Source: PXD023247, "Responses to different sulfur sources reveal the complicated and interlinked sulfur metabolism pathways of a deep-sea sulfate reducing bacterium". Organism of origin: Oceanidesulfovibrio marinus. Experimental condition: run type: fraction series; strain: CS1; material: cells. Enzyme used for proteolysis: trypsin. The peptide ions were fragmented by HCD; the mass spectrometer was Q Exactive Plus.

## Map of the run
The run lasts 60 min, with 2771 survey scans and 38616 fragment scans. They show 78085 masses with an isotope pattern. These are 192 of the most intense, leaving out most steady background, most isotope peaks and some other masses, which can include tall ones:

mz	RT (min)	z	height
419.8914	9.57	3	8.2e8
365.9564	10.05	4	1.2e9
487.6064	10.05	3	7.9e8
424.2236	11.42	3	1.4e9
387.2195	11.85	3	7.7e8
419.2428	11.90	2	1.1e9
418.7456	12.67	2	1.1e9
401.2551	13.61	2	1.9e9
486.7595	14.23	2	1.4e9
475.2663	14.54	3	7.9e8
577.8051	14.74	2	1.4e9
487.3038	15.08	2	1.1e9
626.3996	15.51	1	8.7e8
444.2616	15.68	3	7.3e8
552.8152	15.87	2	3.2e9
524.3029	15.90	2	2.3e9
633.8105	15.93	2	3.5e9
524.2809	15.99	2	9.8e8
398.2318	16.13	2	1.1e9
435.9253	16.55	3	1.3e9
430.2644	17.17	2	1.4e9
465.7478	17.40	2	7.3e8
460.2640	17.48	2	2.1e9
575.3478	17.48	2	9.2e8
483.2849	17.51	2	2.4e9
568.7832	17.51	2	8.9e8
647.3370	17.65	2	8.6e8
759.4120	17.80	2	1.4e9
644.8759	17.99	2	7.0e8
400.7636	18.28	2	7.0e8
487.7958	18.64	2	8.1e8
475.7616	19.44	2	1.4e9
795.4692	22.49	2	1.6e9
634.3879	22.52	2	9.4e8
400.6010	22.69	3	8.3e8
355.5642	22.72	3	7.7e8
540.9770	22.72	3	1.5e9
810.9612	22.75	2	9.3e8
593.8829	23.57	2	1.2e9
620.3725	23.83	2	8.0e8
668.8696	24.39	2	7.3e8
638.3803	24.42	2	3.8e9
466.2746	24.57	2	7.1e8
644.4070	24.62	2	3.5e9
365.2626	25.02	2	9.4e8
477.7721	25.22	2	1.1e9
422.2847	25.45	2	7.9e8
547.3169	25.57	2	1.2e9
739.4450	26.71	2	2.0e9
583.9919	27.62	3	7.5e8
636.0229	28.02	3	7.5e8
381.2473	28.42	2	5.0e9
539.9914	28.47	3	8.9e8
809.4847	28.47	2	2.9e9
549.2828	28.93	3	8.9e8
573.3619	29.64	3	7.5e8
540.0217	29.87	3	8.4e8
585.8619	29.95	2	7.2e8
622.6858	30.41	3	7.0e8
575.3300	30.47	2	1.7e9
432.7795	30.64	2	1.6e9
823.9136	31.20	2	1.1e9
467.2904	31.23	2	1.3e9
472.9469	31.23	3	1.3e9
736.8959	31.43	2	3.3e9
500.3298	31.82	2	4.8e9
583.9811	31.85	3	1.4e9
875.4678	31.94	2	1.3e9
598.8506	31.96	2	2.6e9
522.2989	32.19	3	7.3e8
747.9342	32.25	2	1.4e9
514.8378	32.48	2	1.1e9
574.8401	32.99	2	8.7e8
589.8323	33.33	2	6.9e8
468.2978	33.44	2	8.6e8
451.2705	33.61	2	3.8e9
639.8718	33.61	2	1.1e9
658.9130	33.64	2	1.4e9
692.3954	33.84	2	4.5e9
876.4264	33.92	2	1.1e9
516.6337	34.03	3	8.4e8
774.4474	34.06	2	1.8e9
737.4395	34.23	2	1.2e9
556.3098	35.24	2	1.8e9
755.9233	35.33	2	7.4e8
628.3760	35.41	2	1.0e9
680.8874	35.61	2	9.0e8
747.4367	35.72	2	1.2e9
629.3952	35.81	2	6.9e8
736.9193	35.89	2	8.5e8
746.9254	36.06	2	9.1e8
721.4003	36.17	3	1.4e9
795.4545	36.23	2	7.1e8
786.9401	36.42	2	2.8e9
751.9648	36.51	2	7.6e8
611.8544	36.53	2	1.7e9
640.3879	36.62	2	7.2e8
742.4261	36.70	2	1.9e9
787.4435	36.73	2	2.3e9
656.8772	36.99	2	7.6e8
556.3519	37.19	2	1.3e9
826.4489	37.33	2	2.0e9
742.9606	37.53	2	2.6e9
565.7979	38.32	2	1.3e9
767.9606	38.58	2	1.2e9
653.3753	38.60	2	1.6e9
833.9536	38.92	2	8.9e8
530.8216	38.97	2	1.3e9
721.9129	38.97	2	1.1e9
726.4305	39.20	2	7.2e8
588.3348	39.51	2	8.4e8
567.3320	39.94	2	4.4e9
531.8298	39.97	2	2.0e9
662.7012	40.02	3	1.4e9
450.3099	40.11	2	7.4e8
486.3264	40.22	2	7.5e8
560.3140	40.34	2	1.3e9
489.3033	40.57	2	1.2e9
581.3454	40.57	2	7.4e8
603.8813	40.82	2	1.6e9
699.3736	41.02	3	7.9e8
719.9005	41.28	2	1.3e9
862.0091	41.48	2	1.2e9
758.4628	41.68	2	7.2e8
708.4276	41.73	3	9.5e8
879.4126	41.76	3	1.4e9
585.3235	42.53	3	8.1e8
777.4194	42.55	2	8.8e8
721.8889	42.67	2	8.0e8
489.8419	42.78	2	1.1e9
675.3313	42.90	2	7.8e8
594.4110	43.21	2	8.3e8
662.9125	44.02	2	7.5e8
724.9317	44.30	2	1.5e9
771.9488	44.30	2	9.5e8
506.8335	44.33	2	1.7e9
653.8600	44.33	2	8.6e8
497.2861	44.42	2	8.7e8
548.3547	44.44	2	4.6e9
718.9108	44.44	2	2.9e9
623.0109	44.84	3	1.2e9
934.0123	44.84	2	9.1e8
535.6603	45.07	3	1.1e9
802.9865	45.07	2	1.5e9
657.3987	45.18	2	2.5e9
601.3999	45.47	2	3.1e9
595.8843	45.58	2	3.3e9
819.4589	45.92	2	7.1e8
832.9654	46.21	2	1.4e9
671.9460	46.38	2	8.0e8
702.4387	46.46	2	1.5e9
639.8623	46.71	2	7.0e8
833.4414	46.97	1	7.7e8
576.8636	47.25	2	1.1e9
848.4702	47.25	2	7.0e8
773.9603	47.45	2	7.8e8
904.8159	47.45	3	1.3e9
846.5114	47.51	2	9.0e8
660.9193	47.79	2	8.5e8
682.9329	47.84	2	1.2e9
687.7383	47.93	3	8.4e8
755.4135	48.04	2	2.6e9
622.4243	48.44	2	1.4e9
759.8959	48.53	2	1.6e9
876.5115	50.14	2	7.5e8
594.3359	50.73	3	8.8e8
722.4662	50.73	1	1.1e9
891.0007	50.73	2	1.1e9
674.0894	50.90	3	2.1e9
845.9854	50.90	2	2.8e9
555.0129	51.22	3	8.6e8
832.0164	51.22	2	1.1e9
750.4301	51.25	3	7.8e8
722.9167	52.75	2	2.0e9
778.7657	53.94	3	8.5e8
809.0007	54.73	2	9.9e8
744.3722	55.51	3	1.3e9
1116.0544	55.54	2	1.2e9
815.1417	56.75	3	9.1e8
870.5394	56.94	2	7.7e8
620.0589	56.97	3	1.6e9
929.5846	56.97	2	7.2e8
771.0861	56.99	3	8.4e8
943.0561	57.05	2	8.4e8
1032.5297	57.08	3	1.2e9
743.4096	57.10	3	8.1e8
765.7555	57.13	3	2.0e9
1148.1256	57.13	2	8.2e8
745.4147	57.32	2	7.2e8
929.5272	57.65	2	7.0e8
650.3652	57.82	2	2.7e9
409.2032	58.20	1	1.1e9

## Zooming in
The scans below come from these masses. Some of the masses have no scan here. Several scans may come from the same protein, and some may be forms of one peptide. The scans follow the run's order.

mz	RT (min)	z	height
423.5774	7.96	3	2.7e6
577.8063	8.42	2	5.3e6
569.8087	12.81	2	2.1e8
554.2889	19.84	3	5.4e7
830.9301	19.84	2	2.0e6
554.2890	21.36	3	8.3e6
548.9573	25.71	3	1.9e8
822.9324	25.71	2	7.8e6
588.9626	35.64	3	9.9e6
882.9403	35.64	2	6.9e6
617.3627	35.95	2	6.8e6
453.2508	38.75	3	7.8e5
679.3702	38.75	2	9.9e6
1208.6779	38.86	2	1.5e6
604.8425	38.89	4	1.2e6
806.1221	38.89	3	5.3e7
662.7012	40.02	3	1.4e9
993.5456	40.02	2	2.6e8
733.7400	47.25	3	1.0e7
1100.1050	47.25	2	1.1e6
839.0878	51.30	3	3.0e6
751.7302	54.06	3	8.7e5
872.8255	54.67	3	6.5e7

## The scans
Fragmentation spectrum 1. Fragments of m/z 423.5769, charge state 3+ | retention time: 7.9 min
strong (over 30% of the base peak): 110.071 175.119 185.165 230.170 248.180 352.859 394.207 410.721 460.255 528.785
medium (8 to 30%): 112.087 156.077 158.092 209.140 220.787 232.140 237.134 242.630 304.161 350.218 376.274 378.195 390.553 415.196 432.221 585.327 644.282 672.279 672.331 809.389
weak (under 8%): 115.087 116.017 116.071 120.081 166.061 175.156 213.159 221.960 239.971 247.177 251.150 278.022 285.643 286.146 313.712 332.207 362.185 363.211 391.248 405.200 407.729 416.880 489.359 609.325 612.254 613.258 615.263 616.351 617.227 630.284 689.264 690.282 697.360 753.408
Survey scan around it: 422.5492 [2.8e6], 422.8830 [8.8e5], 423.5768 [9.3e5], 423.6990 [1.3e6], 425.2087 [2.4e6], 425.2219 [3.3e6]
Putative peptide: unknown

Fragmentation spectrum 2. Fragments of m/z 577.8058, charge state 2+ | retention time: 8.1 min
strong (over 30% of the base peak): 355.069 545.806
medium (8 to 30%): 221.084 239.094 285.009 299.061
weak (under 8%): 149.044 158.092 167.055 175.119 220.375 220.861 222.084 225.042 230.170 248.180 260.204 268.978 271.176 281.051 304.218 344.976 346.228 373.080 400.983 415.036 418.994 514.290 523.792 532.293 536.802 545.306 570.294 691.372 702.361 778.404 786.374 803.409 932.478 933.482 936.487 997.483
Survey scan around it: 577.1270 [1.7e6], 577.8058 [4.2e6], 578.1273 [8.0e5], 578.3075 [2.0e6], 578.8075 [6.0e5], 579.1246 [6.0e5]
Putative peptide: [TMT6plex]-M[Oxidation]SSSQTIR
Match probability: 0.90
Source protein: Heavy-metal-associated domain-containing protein (E8L03_12415, A0ABX6NGI7)
Peak assignments: 158.09: y1-17, 175.12: y1, 230.17: cleaved tag, 271.18: y2-17, 545.81: precursor-64^2, 691.37: y6, 702.36: b5-64, 778.40: y7, 803.41: b6-64

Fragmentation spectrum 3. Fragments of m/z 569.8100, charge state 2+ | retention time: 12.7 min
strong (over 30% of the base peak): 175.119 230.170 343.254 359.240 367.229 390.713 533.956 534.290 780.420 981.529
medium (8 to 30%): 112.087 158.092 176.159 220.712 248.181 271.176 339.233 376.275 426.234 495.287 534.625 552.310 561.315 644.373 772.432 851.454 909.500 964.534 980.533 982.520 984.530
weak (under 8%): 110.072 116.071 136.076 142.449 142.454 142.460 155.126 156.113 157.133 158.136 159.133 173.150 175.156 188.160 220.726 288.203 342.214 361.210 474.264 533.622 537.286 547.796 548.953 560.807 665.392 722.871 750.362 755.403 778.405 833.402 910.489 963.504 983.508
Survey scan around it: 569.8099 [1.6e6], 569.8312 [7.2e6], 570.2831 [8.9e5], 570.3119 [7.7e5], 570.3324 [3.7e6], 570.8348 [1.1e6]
Putative peptide: [TMT6plex]-MSSSQTIR
Match probability: 0.98
Source protein: Heavy-metal-associated domain-containing protein (E8L03_12415, A0ABX6NGI7)
Peak assignments: 112.09: imm(R-17), 158.09: y1-17, 175.12: y1, 230.17: cleaved tag, 271.18: y2-17, 288.20: y2, 361.21: b1, 560.81: precursor-18^2, 750.36: b5, 778.41: y7, 833.40: b6-18
Probable second peptide in the scan: [TMT6plex]-HQGIDAIR, charge 2, m/z 569.83; its peaks: 359.24: y3, 474.26: y4, 495.29: b2, 552.31: b3, 644.37: y6, 665.39: b4, 772.43: y7, 780.42: b5, 851.45: b6

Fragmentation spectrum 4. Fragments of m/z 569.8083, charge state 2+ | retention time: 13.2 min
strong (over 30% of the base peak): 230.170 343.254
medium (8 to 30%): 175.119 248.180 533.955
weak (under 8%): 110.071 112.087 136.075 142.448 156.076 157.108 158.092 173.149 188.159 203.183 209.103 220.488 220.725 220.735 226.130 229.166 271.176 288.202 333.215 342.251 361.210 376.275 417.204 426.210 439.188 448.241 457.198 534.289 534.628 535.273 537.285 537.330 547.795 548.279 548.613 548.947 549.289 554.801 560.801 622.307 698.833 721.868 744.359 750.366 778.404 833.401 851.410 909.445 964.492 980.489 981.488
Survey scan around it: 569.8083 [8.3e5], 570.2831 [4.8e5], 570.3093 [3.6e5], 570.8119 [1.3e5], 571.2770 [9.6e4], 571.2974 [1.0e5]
Same precursor as scan 3. The peaks in common include that scan's b1, b5, y1, y2 and y7.
Putative peptide: [TMT6plex]-MSSSQTIR
Match probability: 0.90
Source protein: Heavy-metal-associated domain-containing protein (E8L03_12415, A0ABX6NGI7)
Peak assignments: 112.09: imm(R-17), 157.11: y1-18, 158.09: y1-17, 175.12: y1, 230.17: cleaved tag, 271.18: y2-17, 288.20: y2, 333.22: a1, 361.21: b1, 448.24: b2, 535.27: b3, 560.80: precursor-18^2, 622.31: b4, 750.37: b5, 778.40: y7, 833.40: b6-18, 851.41: b6, 964.49: b7

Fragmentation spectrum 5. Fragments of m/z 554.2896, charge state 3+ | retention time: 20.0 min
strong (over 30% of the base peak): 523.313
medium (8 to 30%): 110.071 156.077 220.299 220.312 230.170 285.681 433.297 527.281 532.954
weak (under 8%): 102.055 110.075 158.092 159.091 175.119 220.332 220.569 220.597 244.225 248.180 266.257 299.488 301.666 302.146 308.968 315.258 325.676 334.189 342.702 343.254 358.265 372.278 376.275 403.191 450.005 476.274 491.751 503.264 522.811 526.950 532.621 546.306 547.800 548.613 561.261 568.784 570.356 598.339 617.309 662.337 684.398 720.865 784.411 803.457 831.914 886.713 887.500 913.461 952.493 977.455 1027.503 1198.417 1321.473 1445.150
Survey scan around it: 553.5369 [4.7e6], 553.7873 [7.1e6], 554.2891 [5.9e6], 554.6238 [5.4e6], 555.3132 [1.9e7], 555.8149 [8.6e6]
Putative peptide: [TMT6plex]-M[Oxidation]VGEWENHGK[TMT6plex]
Match probability: 0.99
Source protein: Lipoprotein (DQK91_13625, A0A6P1ZEJ6)
Peak assignments: 102.06: imm(E), 110.07: imm(H), 159.09: imm(W), 230.17: cleaved tag, 285.68: y3^2, 334.19: y4-17^2, 342.70: y4^2, 358.27: y1-18, 376.28: y1, 433.30: y2, 476.27: b2, 491.75: y6-17^2, 532.95: precursor-64^3, 548.61: precursor-17^3, 570.36: y3, 598.34: b4-64, 662.34: b4, 684.40: y4, 913.46: b6-64, 977.46: b6, 1027.50: b7-64

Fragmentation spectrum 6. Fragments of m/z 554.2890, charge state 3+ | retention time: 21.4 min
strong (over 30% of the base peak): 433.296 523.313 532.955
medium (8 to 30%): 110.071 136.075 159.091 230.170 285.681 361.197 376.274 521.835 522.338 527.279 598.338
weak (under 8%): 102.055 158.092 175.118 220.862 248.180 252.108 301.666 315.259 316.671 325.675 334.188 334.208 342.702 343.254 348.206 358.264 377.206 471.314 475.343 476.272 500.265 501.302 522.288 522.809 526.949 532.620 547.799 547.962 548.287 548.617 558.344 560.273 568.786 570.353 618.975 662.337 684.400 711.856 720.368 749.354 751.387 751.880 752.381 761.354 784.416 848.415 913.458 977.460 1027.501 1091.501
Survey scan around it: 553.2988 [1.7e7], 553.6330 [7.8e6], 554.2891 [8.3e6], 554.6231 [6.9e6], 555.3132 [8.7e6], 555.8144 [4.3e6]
Same precursor as scan 5. Shared peaks include that scan's b4, b6, y1, y2, y3, y3^2, y4 and y4^2.
Putative peptide: [TMT6plex]-M[Oxidation]VGEWENHGK[TMT6plex]
Match probability: 0.99
Source protein: Lipoprotein (DQK91_13625, A0A6P1ZEJ6)
Peak assignments: 102.06: imm(E), 110.07: imm(H), 159.09: imm(W), 230.17: cleaved tag, 285.68: y3^2, 334.19: y4-17^2, 342.70: y4^2, 358.26: y1-18, 376.27: y1, 377.21: b1, 433.30: y2, 476.27: b2, 500.27: y6^2, 532.96: precursor-64^3, 548.29: precursor-18^3, 548.62: precursor-17^3, 570.35: y3, 598.34: b4-64, 662.34: b4, 684.40: y4, 784.42: b5-64, 848.42: b5, 913.46: b6-64, 977.46: b6, 1027.50: b7-64, 1091.50: b7

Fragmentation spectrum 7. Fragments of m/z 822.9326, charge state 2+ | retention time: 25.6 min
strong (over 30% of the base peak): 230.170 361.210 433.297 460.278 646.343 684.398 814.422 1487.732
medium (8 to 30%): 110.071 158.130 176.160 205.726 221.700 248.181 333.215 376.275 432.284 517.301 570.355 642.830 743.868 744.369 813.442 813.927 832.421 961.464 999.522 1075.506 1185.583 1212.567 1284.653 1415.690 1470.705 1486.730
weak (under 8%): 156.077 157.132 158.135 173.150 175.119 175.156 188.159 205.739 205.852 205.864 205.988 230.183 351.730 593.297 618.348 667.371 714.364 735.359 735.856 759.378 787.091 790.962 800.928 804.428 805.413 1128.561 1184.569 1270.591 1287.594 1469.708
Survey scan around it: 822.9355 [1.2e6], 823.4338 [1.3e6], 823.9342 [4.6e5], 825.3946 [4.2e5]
Against scan 6, this peptide measures about 15.99 Da lighter. The peaks in common include scan 6's y1, y2, y3 and y4. Moved by the same mass: scan 6's b1 to 361.21, b2 to 460.28, b4 to 646.34, b5 to 832.42, b6 to 961.46.
Putative peptide: [TMT6plex]-MVGEWENHGK[TMT6plex]
Match probability: 0.99
Source protein: Lipoprotein (DQK91_13625, A0A6P1ZEJ6)
Peak assignments: 110.07: imm(H), 230.17: cleaved tag, 333.22: a1, 361.21: b1, 376.28: y1, 432.28: a2, 433.30: y2, 460.28: b2, 517.30: b3, 570.36: y3, 593.30: y8^2, 618.35: a4, 642.83: y9^2, 646.34: b4, 667.37: y4-17, 684.40: y4, 804.43: a5, 813.44: y5, 813.93: precursor-18^2, 814.42: precursor-17^2, 832.42: b5, 961.46: b6, 999.52: y6, 1075.51: b7, 1128.56: y7, 1184.57: a8, 1185.58: y8, 1212.57: b8, 1284.65: y9

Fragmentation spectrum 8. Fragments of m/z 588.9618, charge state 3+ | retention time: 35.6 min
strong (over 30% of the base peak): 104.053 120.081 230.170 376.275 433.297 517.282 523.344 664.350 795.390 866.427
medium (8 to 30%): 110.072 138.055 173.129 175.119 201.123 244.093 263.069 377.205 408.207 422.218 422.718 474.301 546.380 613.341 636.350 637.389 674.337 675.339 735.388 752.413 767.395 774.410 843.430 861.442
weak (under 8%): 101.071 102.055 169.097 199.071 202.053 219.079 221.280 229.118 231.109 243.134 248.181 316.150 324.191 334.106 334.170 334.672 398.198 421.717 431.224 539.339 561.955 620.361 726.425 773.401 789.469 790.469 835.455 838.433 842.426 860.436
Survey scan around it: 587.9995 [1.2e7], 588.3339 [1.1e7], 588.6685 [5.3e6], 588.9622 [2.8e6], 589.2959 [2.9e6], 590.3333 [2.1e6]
Putative peptide: [TMT6plex]-GTEFMAM[Oxidation]DNFK[TMT6plex]
Match probability: 0.99
Source protein: Lipoprotein (DQK91_13625, A0A6P1ZEJ6)
Peak assignments: 102.06: imm(E), 104.05: imm(M), 120.08: imm(F), 219.08: internal AM[Oxidation], 230.17: cleaved tag, 263.07: internal M[Oxidation]D, 334.11: internal AM[Oxidation]D, 376.28: y1, 517.28: b3, 523.34: y2, 620.36: y3-17, 636.35: a4, 637.39: y3, 664.35: b4, 735.39: y4-17, 752.41: y4, 767.40: a5, 795.39: b5, 835.46: y5-64, 838.43: a6, 866.43: b6

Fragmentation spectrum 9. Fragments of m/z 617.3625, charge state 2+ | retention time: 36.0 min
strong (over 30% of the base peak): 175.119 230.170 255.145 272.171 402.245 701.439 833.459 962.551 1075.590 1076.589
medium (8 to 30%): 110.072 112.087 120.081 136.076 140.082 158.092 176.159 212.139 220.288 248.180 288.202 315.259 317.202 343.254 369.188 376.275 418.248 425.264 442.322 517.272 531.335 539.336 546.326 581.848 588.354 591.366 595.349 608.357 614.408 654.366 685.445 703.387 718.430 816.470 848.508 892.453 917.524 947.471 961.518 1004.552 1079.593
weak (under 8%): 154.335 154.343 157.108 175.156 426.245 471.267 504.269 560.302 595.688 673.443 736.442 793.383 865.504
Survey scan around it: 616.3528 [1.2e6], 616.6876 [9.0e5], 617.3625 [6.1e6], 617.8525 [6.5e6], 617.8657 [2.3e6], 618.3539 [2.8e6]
Putative peptide: [TMT6plex]-STIGLFNPR
Match probability: 0.99
Source protein: Lipoprotein (DQK91_13625, A0A6P1ZEJ6)
Peak assignments: 112.09: imm(R-17), 120.08: imm(F), 157.11: y1-18, 158.09: y1-17, 175.12: y1, 230.17: cleaved tag, 255.15: y2-17, 272.17: y2, 317.20: b1, 369.19: y3-17, 418.25: b2, 531.34: b3, 588.35: b4, 608.36: precursor-18^2, 673.44: a5, 701.44: b5, 703.39: y6, 816.47: y7, 848.51: b6, 917.52: y8, 962.55: b7

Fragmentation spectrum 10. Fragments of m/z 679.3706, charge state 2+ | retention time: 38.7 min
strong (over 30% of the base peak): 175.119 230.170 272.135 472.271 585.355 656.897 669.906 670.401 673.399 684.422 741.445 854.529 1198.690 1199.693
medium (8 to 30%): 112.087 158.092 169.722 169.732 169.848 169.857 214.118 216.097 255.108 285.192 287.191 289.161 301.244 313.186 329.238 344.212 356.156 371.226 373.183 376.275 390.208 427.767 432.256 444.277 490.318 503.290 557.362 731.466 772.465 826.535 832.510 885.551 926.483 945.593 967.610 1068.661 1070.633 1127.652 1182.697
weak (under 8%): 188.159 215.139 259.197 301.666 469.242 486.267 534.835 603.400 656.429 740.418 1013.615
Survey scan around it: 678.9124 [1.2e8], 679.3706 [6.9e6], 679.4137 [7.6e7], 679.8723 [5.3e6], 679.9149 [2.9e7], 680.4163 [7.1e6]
Putative peptide: [TMT6plex]-VTFYADLSGR
Match probability: 0.90
Source protein: Lipoprotein (DQK91_13625, A0A6P1ZEJ6)
Peak assignments: 112.09: imm(R-17), 158.09: y1-17, 175.12: y1, 230.17: cleaved tag, 301.24: a1, 329.24: b1, 432.26: y4, 740.42: b4, 926.48: b6
Probable second peptide in the scan: [TMT6plex]-GGQLVGILTNR, charge 2, m/z 678.91; its peaks: 289.16: y2, 344.21: b2, 390.21: y3, 472.27: b3, 503.29: y4, 585.36: b4, 673.40: y6, 684.42: b5, 741.45: b6, 772.47: y7, 854.53: b7, 885.55: y8, 967.61: b8, 1013.62: y9, 1068.66: b9, 1070.63: y10, 1182.70: b10

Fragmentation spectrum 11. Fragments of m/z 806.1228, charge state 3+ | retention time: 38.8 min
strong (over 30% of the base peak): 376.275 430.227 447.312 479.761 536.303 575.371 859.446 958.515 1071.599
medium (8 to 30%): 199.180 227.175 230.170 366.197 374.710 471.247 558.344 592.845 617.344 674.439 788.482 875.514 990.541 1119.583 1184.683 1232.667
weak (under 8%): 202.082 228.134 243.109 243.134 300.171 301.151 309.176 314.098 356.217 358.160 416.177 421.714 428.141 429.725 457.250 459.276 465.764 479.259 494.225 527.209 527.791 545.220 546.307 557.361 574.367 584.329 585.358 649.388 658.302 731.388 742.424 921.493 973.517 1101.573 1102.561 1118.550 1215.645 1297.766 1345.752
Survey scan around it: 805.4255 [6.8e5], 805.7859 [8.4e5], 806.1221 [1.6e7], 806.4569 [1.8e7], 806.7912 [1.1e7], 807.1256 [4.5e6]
Putative peptide: [TMT6plex]-TQSANQVLLIEDSNVQAK[TMT6plex]
Match probability: 0.99
Source protein: Response regulator (DQK91_04805, A0A6P1ZK73)
Peak assignments: 199.18: internal LL-28, 202.08: internal SN, 227.18: internal LL, 228.13: internal QV, 230.17: cleaved tag, 243.11: internal NQ, 243.13: internal IE, 301.15: internal SNV, 356.22: internal LIE, 358.16: internal IED, 376.28: y1, 416.18: internal DSNV, 447.31: y2, 459.28: b2, 471.25: internal LIED, 546.31: b3, 557.36: y3-18, 558.34: y3-17, 575.37: y3, 617.34: b4, 674.44: y4, 731.39: b5, 788.48: y5, 859.45: b6, 875.51: y6, 958.52: b7, 973.52: y7-17, 990.54: y7, 1071.60: b8, 1101.57: y8-18, 1102.56: y8-17, 1119.58: y8, 1184.68: b9, 1215.65: y9-17, 1232.67: y9, 1297.77: b10, 1345.75: y10

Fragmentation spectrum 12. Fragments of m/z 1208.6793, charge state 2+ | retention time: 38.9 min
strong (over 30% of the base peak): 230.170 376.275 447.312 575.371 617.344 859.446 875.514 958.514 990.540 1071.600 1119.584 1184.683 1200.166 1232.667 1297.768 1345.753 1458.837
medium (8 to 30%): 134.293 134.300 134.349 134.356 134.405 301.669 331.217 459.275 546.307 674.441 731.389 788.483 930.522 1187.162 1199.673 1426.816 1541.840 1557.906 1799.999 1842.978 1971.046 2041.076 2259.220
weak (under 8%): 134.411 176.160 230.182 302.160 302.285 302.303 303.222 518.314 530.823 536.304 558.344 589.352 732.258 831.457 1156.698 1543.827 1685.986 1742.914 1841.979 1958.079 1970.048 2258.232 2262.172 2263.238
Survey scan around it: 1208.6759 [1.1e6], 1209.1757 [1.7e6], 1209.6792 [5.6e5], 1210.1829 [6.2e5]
The same neutral mass as scan 11, at another charge and at about the same time. The peaks in common include scan 11's y3, y4, y5, y6, y7, y8, y9 and y10.
Putative peptide: [TMT6plex]-TQSANQVLLIEDSNVQAK[TMT6plex]
Match probability: 0.99
Source protein: Response regulator (DQK91_04805, A0A6P1ZK73)
Peak assignments: 230.17: cleaved tag, 303.22: a1, 331.22: b1, 376.28: y1, 447.31: y2, 459.28: b2, 518.31: a3, 546.31: b3, 558.34: y3-17, 575.37: y3, 589.35: a4, 617.34: b4, 674.44: y4, 731.39: b5, 788.48: y5, 831.46: a6, 859.45: b6, 875.51: y6, 930.52: a7, 958.51: b7, 990.54: y7, 1071.60: b8, 1119.58: y8, 1184.68: b9, 1199.67: precursor-18^2, 1200.17: precursor-17^2, 1232.67: y9, 1297.77: b10, 1345.75: y10, 1426.82: b11, 1458.84: y11, 1541.84: b12, 1557.91: y12, 1742.91: b14, 1800.00: y14, 1841.98: b15, 1842.98: b15 13C, 1958.08: y16, 1970.05: b16, 1971.05: b16 13C, 2041.08: b17

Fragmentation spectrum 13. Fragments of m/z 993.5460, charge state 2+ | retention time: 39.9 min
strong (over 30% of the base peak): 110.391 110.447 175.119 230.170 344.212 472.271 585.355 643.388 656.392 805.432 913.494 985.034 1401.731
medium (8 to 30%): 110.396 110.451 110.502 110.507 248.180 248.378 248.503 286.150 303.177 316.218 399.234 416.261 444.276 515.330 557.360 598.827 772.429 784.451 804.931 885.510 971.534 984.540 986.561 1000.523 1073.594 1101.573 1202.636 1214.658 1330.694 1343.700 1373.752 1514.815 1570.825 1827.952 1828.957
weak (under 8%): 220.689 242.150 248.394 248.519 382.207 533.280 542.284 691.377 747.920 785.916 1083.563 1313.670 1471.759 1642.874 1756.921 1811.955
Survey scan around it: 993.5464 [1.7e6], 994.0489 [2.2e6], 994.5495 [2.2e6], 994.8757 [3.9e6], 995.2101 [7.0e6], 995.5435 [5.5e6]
Putative peptide: [TMT6plex]-NQLAQESTIEQVLQR
Match probability: 0.99
Source protein: Amino acid ABC transporter substrate-binding protein (DQK91_17565, A0A6P1ZCS0)
Peak assignments: 175.12: y1, 230.17: cleaved tag, 242.15: internal QL, 286.15: y2-17, 303.18: y2, 316.22: a1, 344.21: b1, 399.23: y3-17, 416.26: y3, 444.28: a2, 472.27: b2, 515.33: y4, 557.36: a3, 585.36: b3, 643.39: y5, 656.39: b4, 772.43: y6, 784.45: b5, 885.51: y7, 913.49: b6, 984.54: precursor-18^2, 985.03: precursor-17^2, 986.56: y8, 1000.52: b7, 1073.59: y9, 1083.56: b8-18, 1101.57: b8, 1202.64: y10, 1214.66: b9, 1313.67: y11-17, 1330.69: y11, 1343.70: b10, 1401.73: y12, 1471.76: b11, 1514.82: y13, 1570.83: b12, 1642.87: y14, 1811.96: b14

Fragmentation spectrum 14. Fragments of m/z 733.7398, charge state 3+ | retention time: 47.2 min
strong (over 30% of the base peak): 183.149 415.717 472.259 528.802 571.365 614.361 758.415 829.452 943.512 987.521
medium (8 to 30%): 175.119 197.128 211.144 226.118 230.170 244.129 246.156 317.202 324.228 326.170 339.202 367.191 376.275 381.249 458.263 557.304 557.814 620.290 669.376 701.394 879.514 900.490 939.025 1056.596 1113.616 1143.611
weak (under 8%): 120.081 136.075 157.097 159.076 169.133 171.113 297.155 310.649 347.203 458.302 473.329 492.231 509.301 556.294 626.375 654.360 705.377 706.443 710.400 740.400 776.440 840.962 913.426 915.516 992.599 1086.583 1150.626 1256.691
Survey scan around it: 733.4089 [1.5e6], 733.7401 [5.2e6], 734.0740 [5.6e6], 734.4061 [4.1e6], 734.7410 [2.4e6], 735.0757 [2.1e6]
Putative peptide: [TMT6plex]-M[Oxidation]DQLPIIGVSAAGSGPLTAR
Match probability: 0.99
Source protein: Response regulator (DQK91_04805, A0A6P1ZK73)
Peak assignments: 157.10: internal GV, 159.08: internal SA, 171.11: internal IG, 175.12: y1, 183.15: internal LP-28, 211.14: internal LP, 226.12: internal GVS-18, 230.17: cleaved tag, 244.13: internal GVS, 246.16: y2, 324.23: internal LPI, 339.20: internal QLP, 347.20: y3, 381.25: internal PIIG, 492.23: b2, 556.29: b3-64, 614.36: y6, 620.29: b3, 669.38: b4-64, 701.39: y7, 740.40: y8-18, 758.42: y8, 829.45: y9, 879.51: b6-64, 900.49: y10, 915.52: a6, 943.51: b6, 987.52: y11, 992.60: b7-64, 1056.60: b7, 1086.58: y12, 1113.62: b8, 1143.61: y13, 1256.69: y14

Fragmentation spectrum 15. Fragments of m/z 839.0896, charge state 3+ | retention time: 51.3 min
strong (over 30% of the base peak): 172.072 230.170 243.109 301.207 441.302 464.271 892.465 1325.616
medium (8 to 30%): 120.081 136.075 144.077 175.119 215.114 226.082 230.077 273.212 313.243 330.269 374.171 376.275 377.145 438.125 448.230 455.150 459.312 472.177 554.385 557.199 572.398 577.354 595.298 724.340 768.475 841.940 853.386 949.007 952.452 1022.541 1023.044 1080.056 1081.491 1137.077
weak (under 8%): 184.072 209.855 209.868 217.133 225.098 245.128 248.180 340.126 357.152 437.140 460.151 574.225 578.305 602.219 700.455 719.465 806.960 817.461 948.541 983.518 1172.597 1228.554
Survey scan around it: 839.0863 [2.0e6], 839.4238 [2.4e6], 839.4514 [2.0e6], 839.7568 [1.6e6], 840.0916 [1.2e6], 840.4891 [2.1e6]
Putative peptide: NGANDFLTK[TMT6plex]PFEVEEFSWR
Match probability: 0.99
Source protein: Response regulator (DQK91_04805, A0A6P1ZK73)
Peak assignments: 120.08: imm(F), 144.08: a2, 172.07: b2, 175.12: y1, 215.11: a3, 217.13: internal PF-28, 225.10: b3-18, 226.08: b3-17, 230.08: internal ND, 230.17: cleaved tag, 243.11: b3, 245.13: internal PF, 340.13: b4-17, 357.15: b4, 374.17: internal PFE, 377.15: internal NDF, 441.30: internal TK[TMT6plex]-18, 448.23: y3, 455.15: b5-17, 459.31: internal TK[TMT6plex], 472.18: b5, 554.39: internal LTK[TMT6plex]-18, 572.40: internal LTK[TMT6plex], 595.30: y4, 602.22: b6-17, 719.47: internal FLTK[TMT6plex], 724.34: y5, 841.94: y11^2, 853.39: y6, 892.47: y12^2, 949.01: y13^2, 952.45: y7, 1022.54: y14^2, 1023.04: y14^2 13C, 1080.06: y15^2, 1081.49: y8, 1137.08: y16^2, 1172.60: y17^2, 1228.55: y9, 1325.62: y10

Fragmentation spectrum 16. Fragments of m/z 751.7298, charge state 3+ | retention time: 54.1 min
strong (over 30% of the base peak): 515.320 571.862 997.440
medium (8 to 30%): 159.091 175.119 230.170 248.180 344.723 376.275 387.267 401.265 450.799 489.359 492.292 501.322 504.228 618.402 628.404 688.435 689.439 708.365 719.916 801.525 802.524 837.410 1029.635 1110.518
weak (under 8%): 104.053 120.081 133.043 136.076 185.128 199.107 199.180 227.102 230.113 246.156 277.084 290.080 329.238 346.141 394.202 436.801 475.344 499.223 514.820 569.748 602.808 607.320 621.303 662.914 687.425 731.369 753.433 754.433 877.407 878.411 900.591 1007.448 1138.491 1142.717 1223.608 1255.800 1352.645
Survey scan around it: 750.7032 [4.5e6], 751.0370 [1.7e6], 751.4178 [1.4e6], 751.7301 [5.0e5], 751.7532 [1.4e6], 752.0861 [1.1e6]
Putative peptide: [TMT6plex]-VNQC[Carbamidomethyl]M[Oxidation]EMVDVIAELK[TMT6plex]
Match probability: 0.90
Source protein: Response regulator (DQK91_04805, A0A6P1ZK73)
Peak assignments: 104.05: imm(M), 133.04: imm(C(cam)), 230.17: cleaved tag, 329.24: b1, 376.28: y1, 489.36: y2, 618.40: y3, 689.44: y4, 731.37: b4, 802.52: y5, 878.41: b5, 1007.45: b6, 1138.49: b7

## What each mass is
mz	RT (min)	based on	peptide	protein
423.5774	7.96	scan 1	unlabelled	-
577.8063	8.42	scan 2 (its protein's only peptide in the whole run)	[TMT6plex]-M[Oxidation]SSSQTIR	Heavy-metal-associated domain-containing protein (A0ABX6NGI7) (rests on one peptide)
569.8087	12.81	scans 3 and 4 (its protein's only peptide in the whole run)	[TMT6plex]-MSSSQTIR	Heavy-metal-associated domain-containing protein (A0ABX6NGI7) (rests on one peptide)
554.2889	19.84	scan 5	[TMT6plex]-M[Oxidation]VGEWENHGK[TMT6plex]	Lipoprotein (A0A6P1ZEJ6)
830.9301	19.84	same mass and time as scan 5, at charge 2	[TMT6plex]-M[Oxidation]VGEWENHGK[TMT6plex]	Lipoprotein (A0A6P1ZEJ6)
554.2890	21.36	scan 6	[TMT6plex]-M[Oxidation]VGEWENHGK[TMT6plex]	Lipoprotein (A0A6P1ZEJ6)
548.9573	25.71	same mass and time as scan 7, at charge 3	[TMT6plex]-MVGEWENHGK[TMT6plex]	Lipoprotein (A0A6P1ZEJ6)
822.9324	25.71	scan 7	[TMT6plex]-MVGEWENHGK[TMT6plex]	Lipoprotein (A0A6P1ZEJ6)
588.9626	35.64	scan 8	[TMT6plex]-GTEFMAM[Oxidation]DNFK[TMT6plex]	Lipoprotein (A0A6P1ZEJ6)
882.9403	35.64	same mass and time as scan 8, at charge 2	[TMT6plex]-GTEFMAM[Oxidation]DNFK[TMT6plex]	Lipoprotein (A0A6P1ZEJ6)
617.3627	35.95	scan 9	[TMT6plex]-STIGLFNPR	Lipoprotein (A0A6P1ZEJ6)
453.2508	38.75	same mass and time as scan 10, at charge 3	[TMT6plex]-VTFYADLSGR	Lipoprotein (A0A6P1ZEJ6)
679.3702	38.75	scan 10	[TMT6plex]-VTFYADLSGR	Lipoprotein (A0A6P1ZEJ6)
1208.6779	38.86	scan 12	[TMT6plex]-TQSANQVLLIEDSNVQAK[TMT6plex]	Response regulator (A0A6P1ZK73)
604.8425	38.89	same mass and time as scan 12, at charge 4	[TMT6plex]-TQSANQVLLIEDSNVQAK[TMT6plex]	Response regulator (A0A6P1ZK73)
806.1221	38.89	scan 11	[TMT6plex]-TQSANQVLLIEDSNVQAK[TMT6plex]	Response regulator (A0A6P1ZK73)
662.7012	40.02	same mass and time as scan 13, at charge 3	[TMT6plex]-NQLAQESTIEQVLQR	Amino acid ABC transporter substrate-binding protein (A0A6P1ZCS0)
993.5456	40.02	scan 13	[TMT6plex]-NQLAQESTIEQVLQR	Amino acid ABC transporter substrate-binding protein (A0A6P1ZCS0)
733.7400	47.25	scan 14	[TMT6plex]-M[Oxidation]DQLPIIGVSAAGSGPLTAR	Response regulator (A0A6P1ZK73)
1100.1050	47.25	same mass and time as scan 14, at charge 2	[TMT6plex]-M[Oxidation]DQLPIIGVSAAGSGPLTAR	Response regulator (A0A6P1ZK73)
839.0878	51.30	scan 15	NGANDFLTK[TMT6plex]PFEVEEFSWR	Response regulator (A0A6P1ZK73)
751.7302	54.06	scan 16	[TMT6plex]-VNQC[Carbamidomethyl]M[Oxidation]EMVDVIAELK[TMT6plex]	Response regulator (A0A6P1ZK73)
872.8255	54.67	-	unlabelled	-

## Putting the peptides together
- Scans 5, 6, 7, 8, 9 and 10: 4 peptides of Lipoprotein (DQK91_13625, A0A6P1ZEJ6). These scans cover residues 71-79, 108-117 and 188-208 of its 214 residues.
- Scans 11, 12, 14, 15 and 16: 4 peptides of Response regulator (DQK91_04805, A0A6P1ZK73). These scans cover residues 2-19, 200-219 and 223-256 of its 263 residues.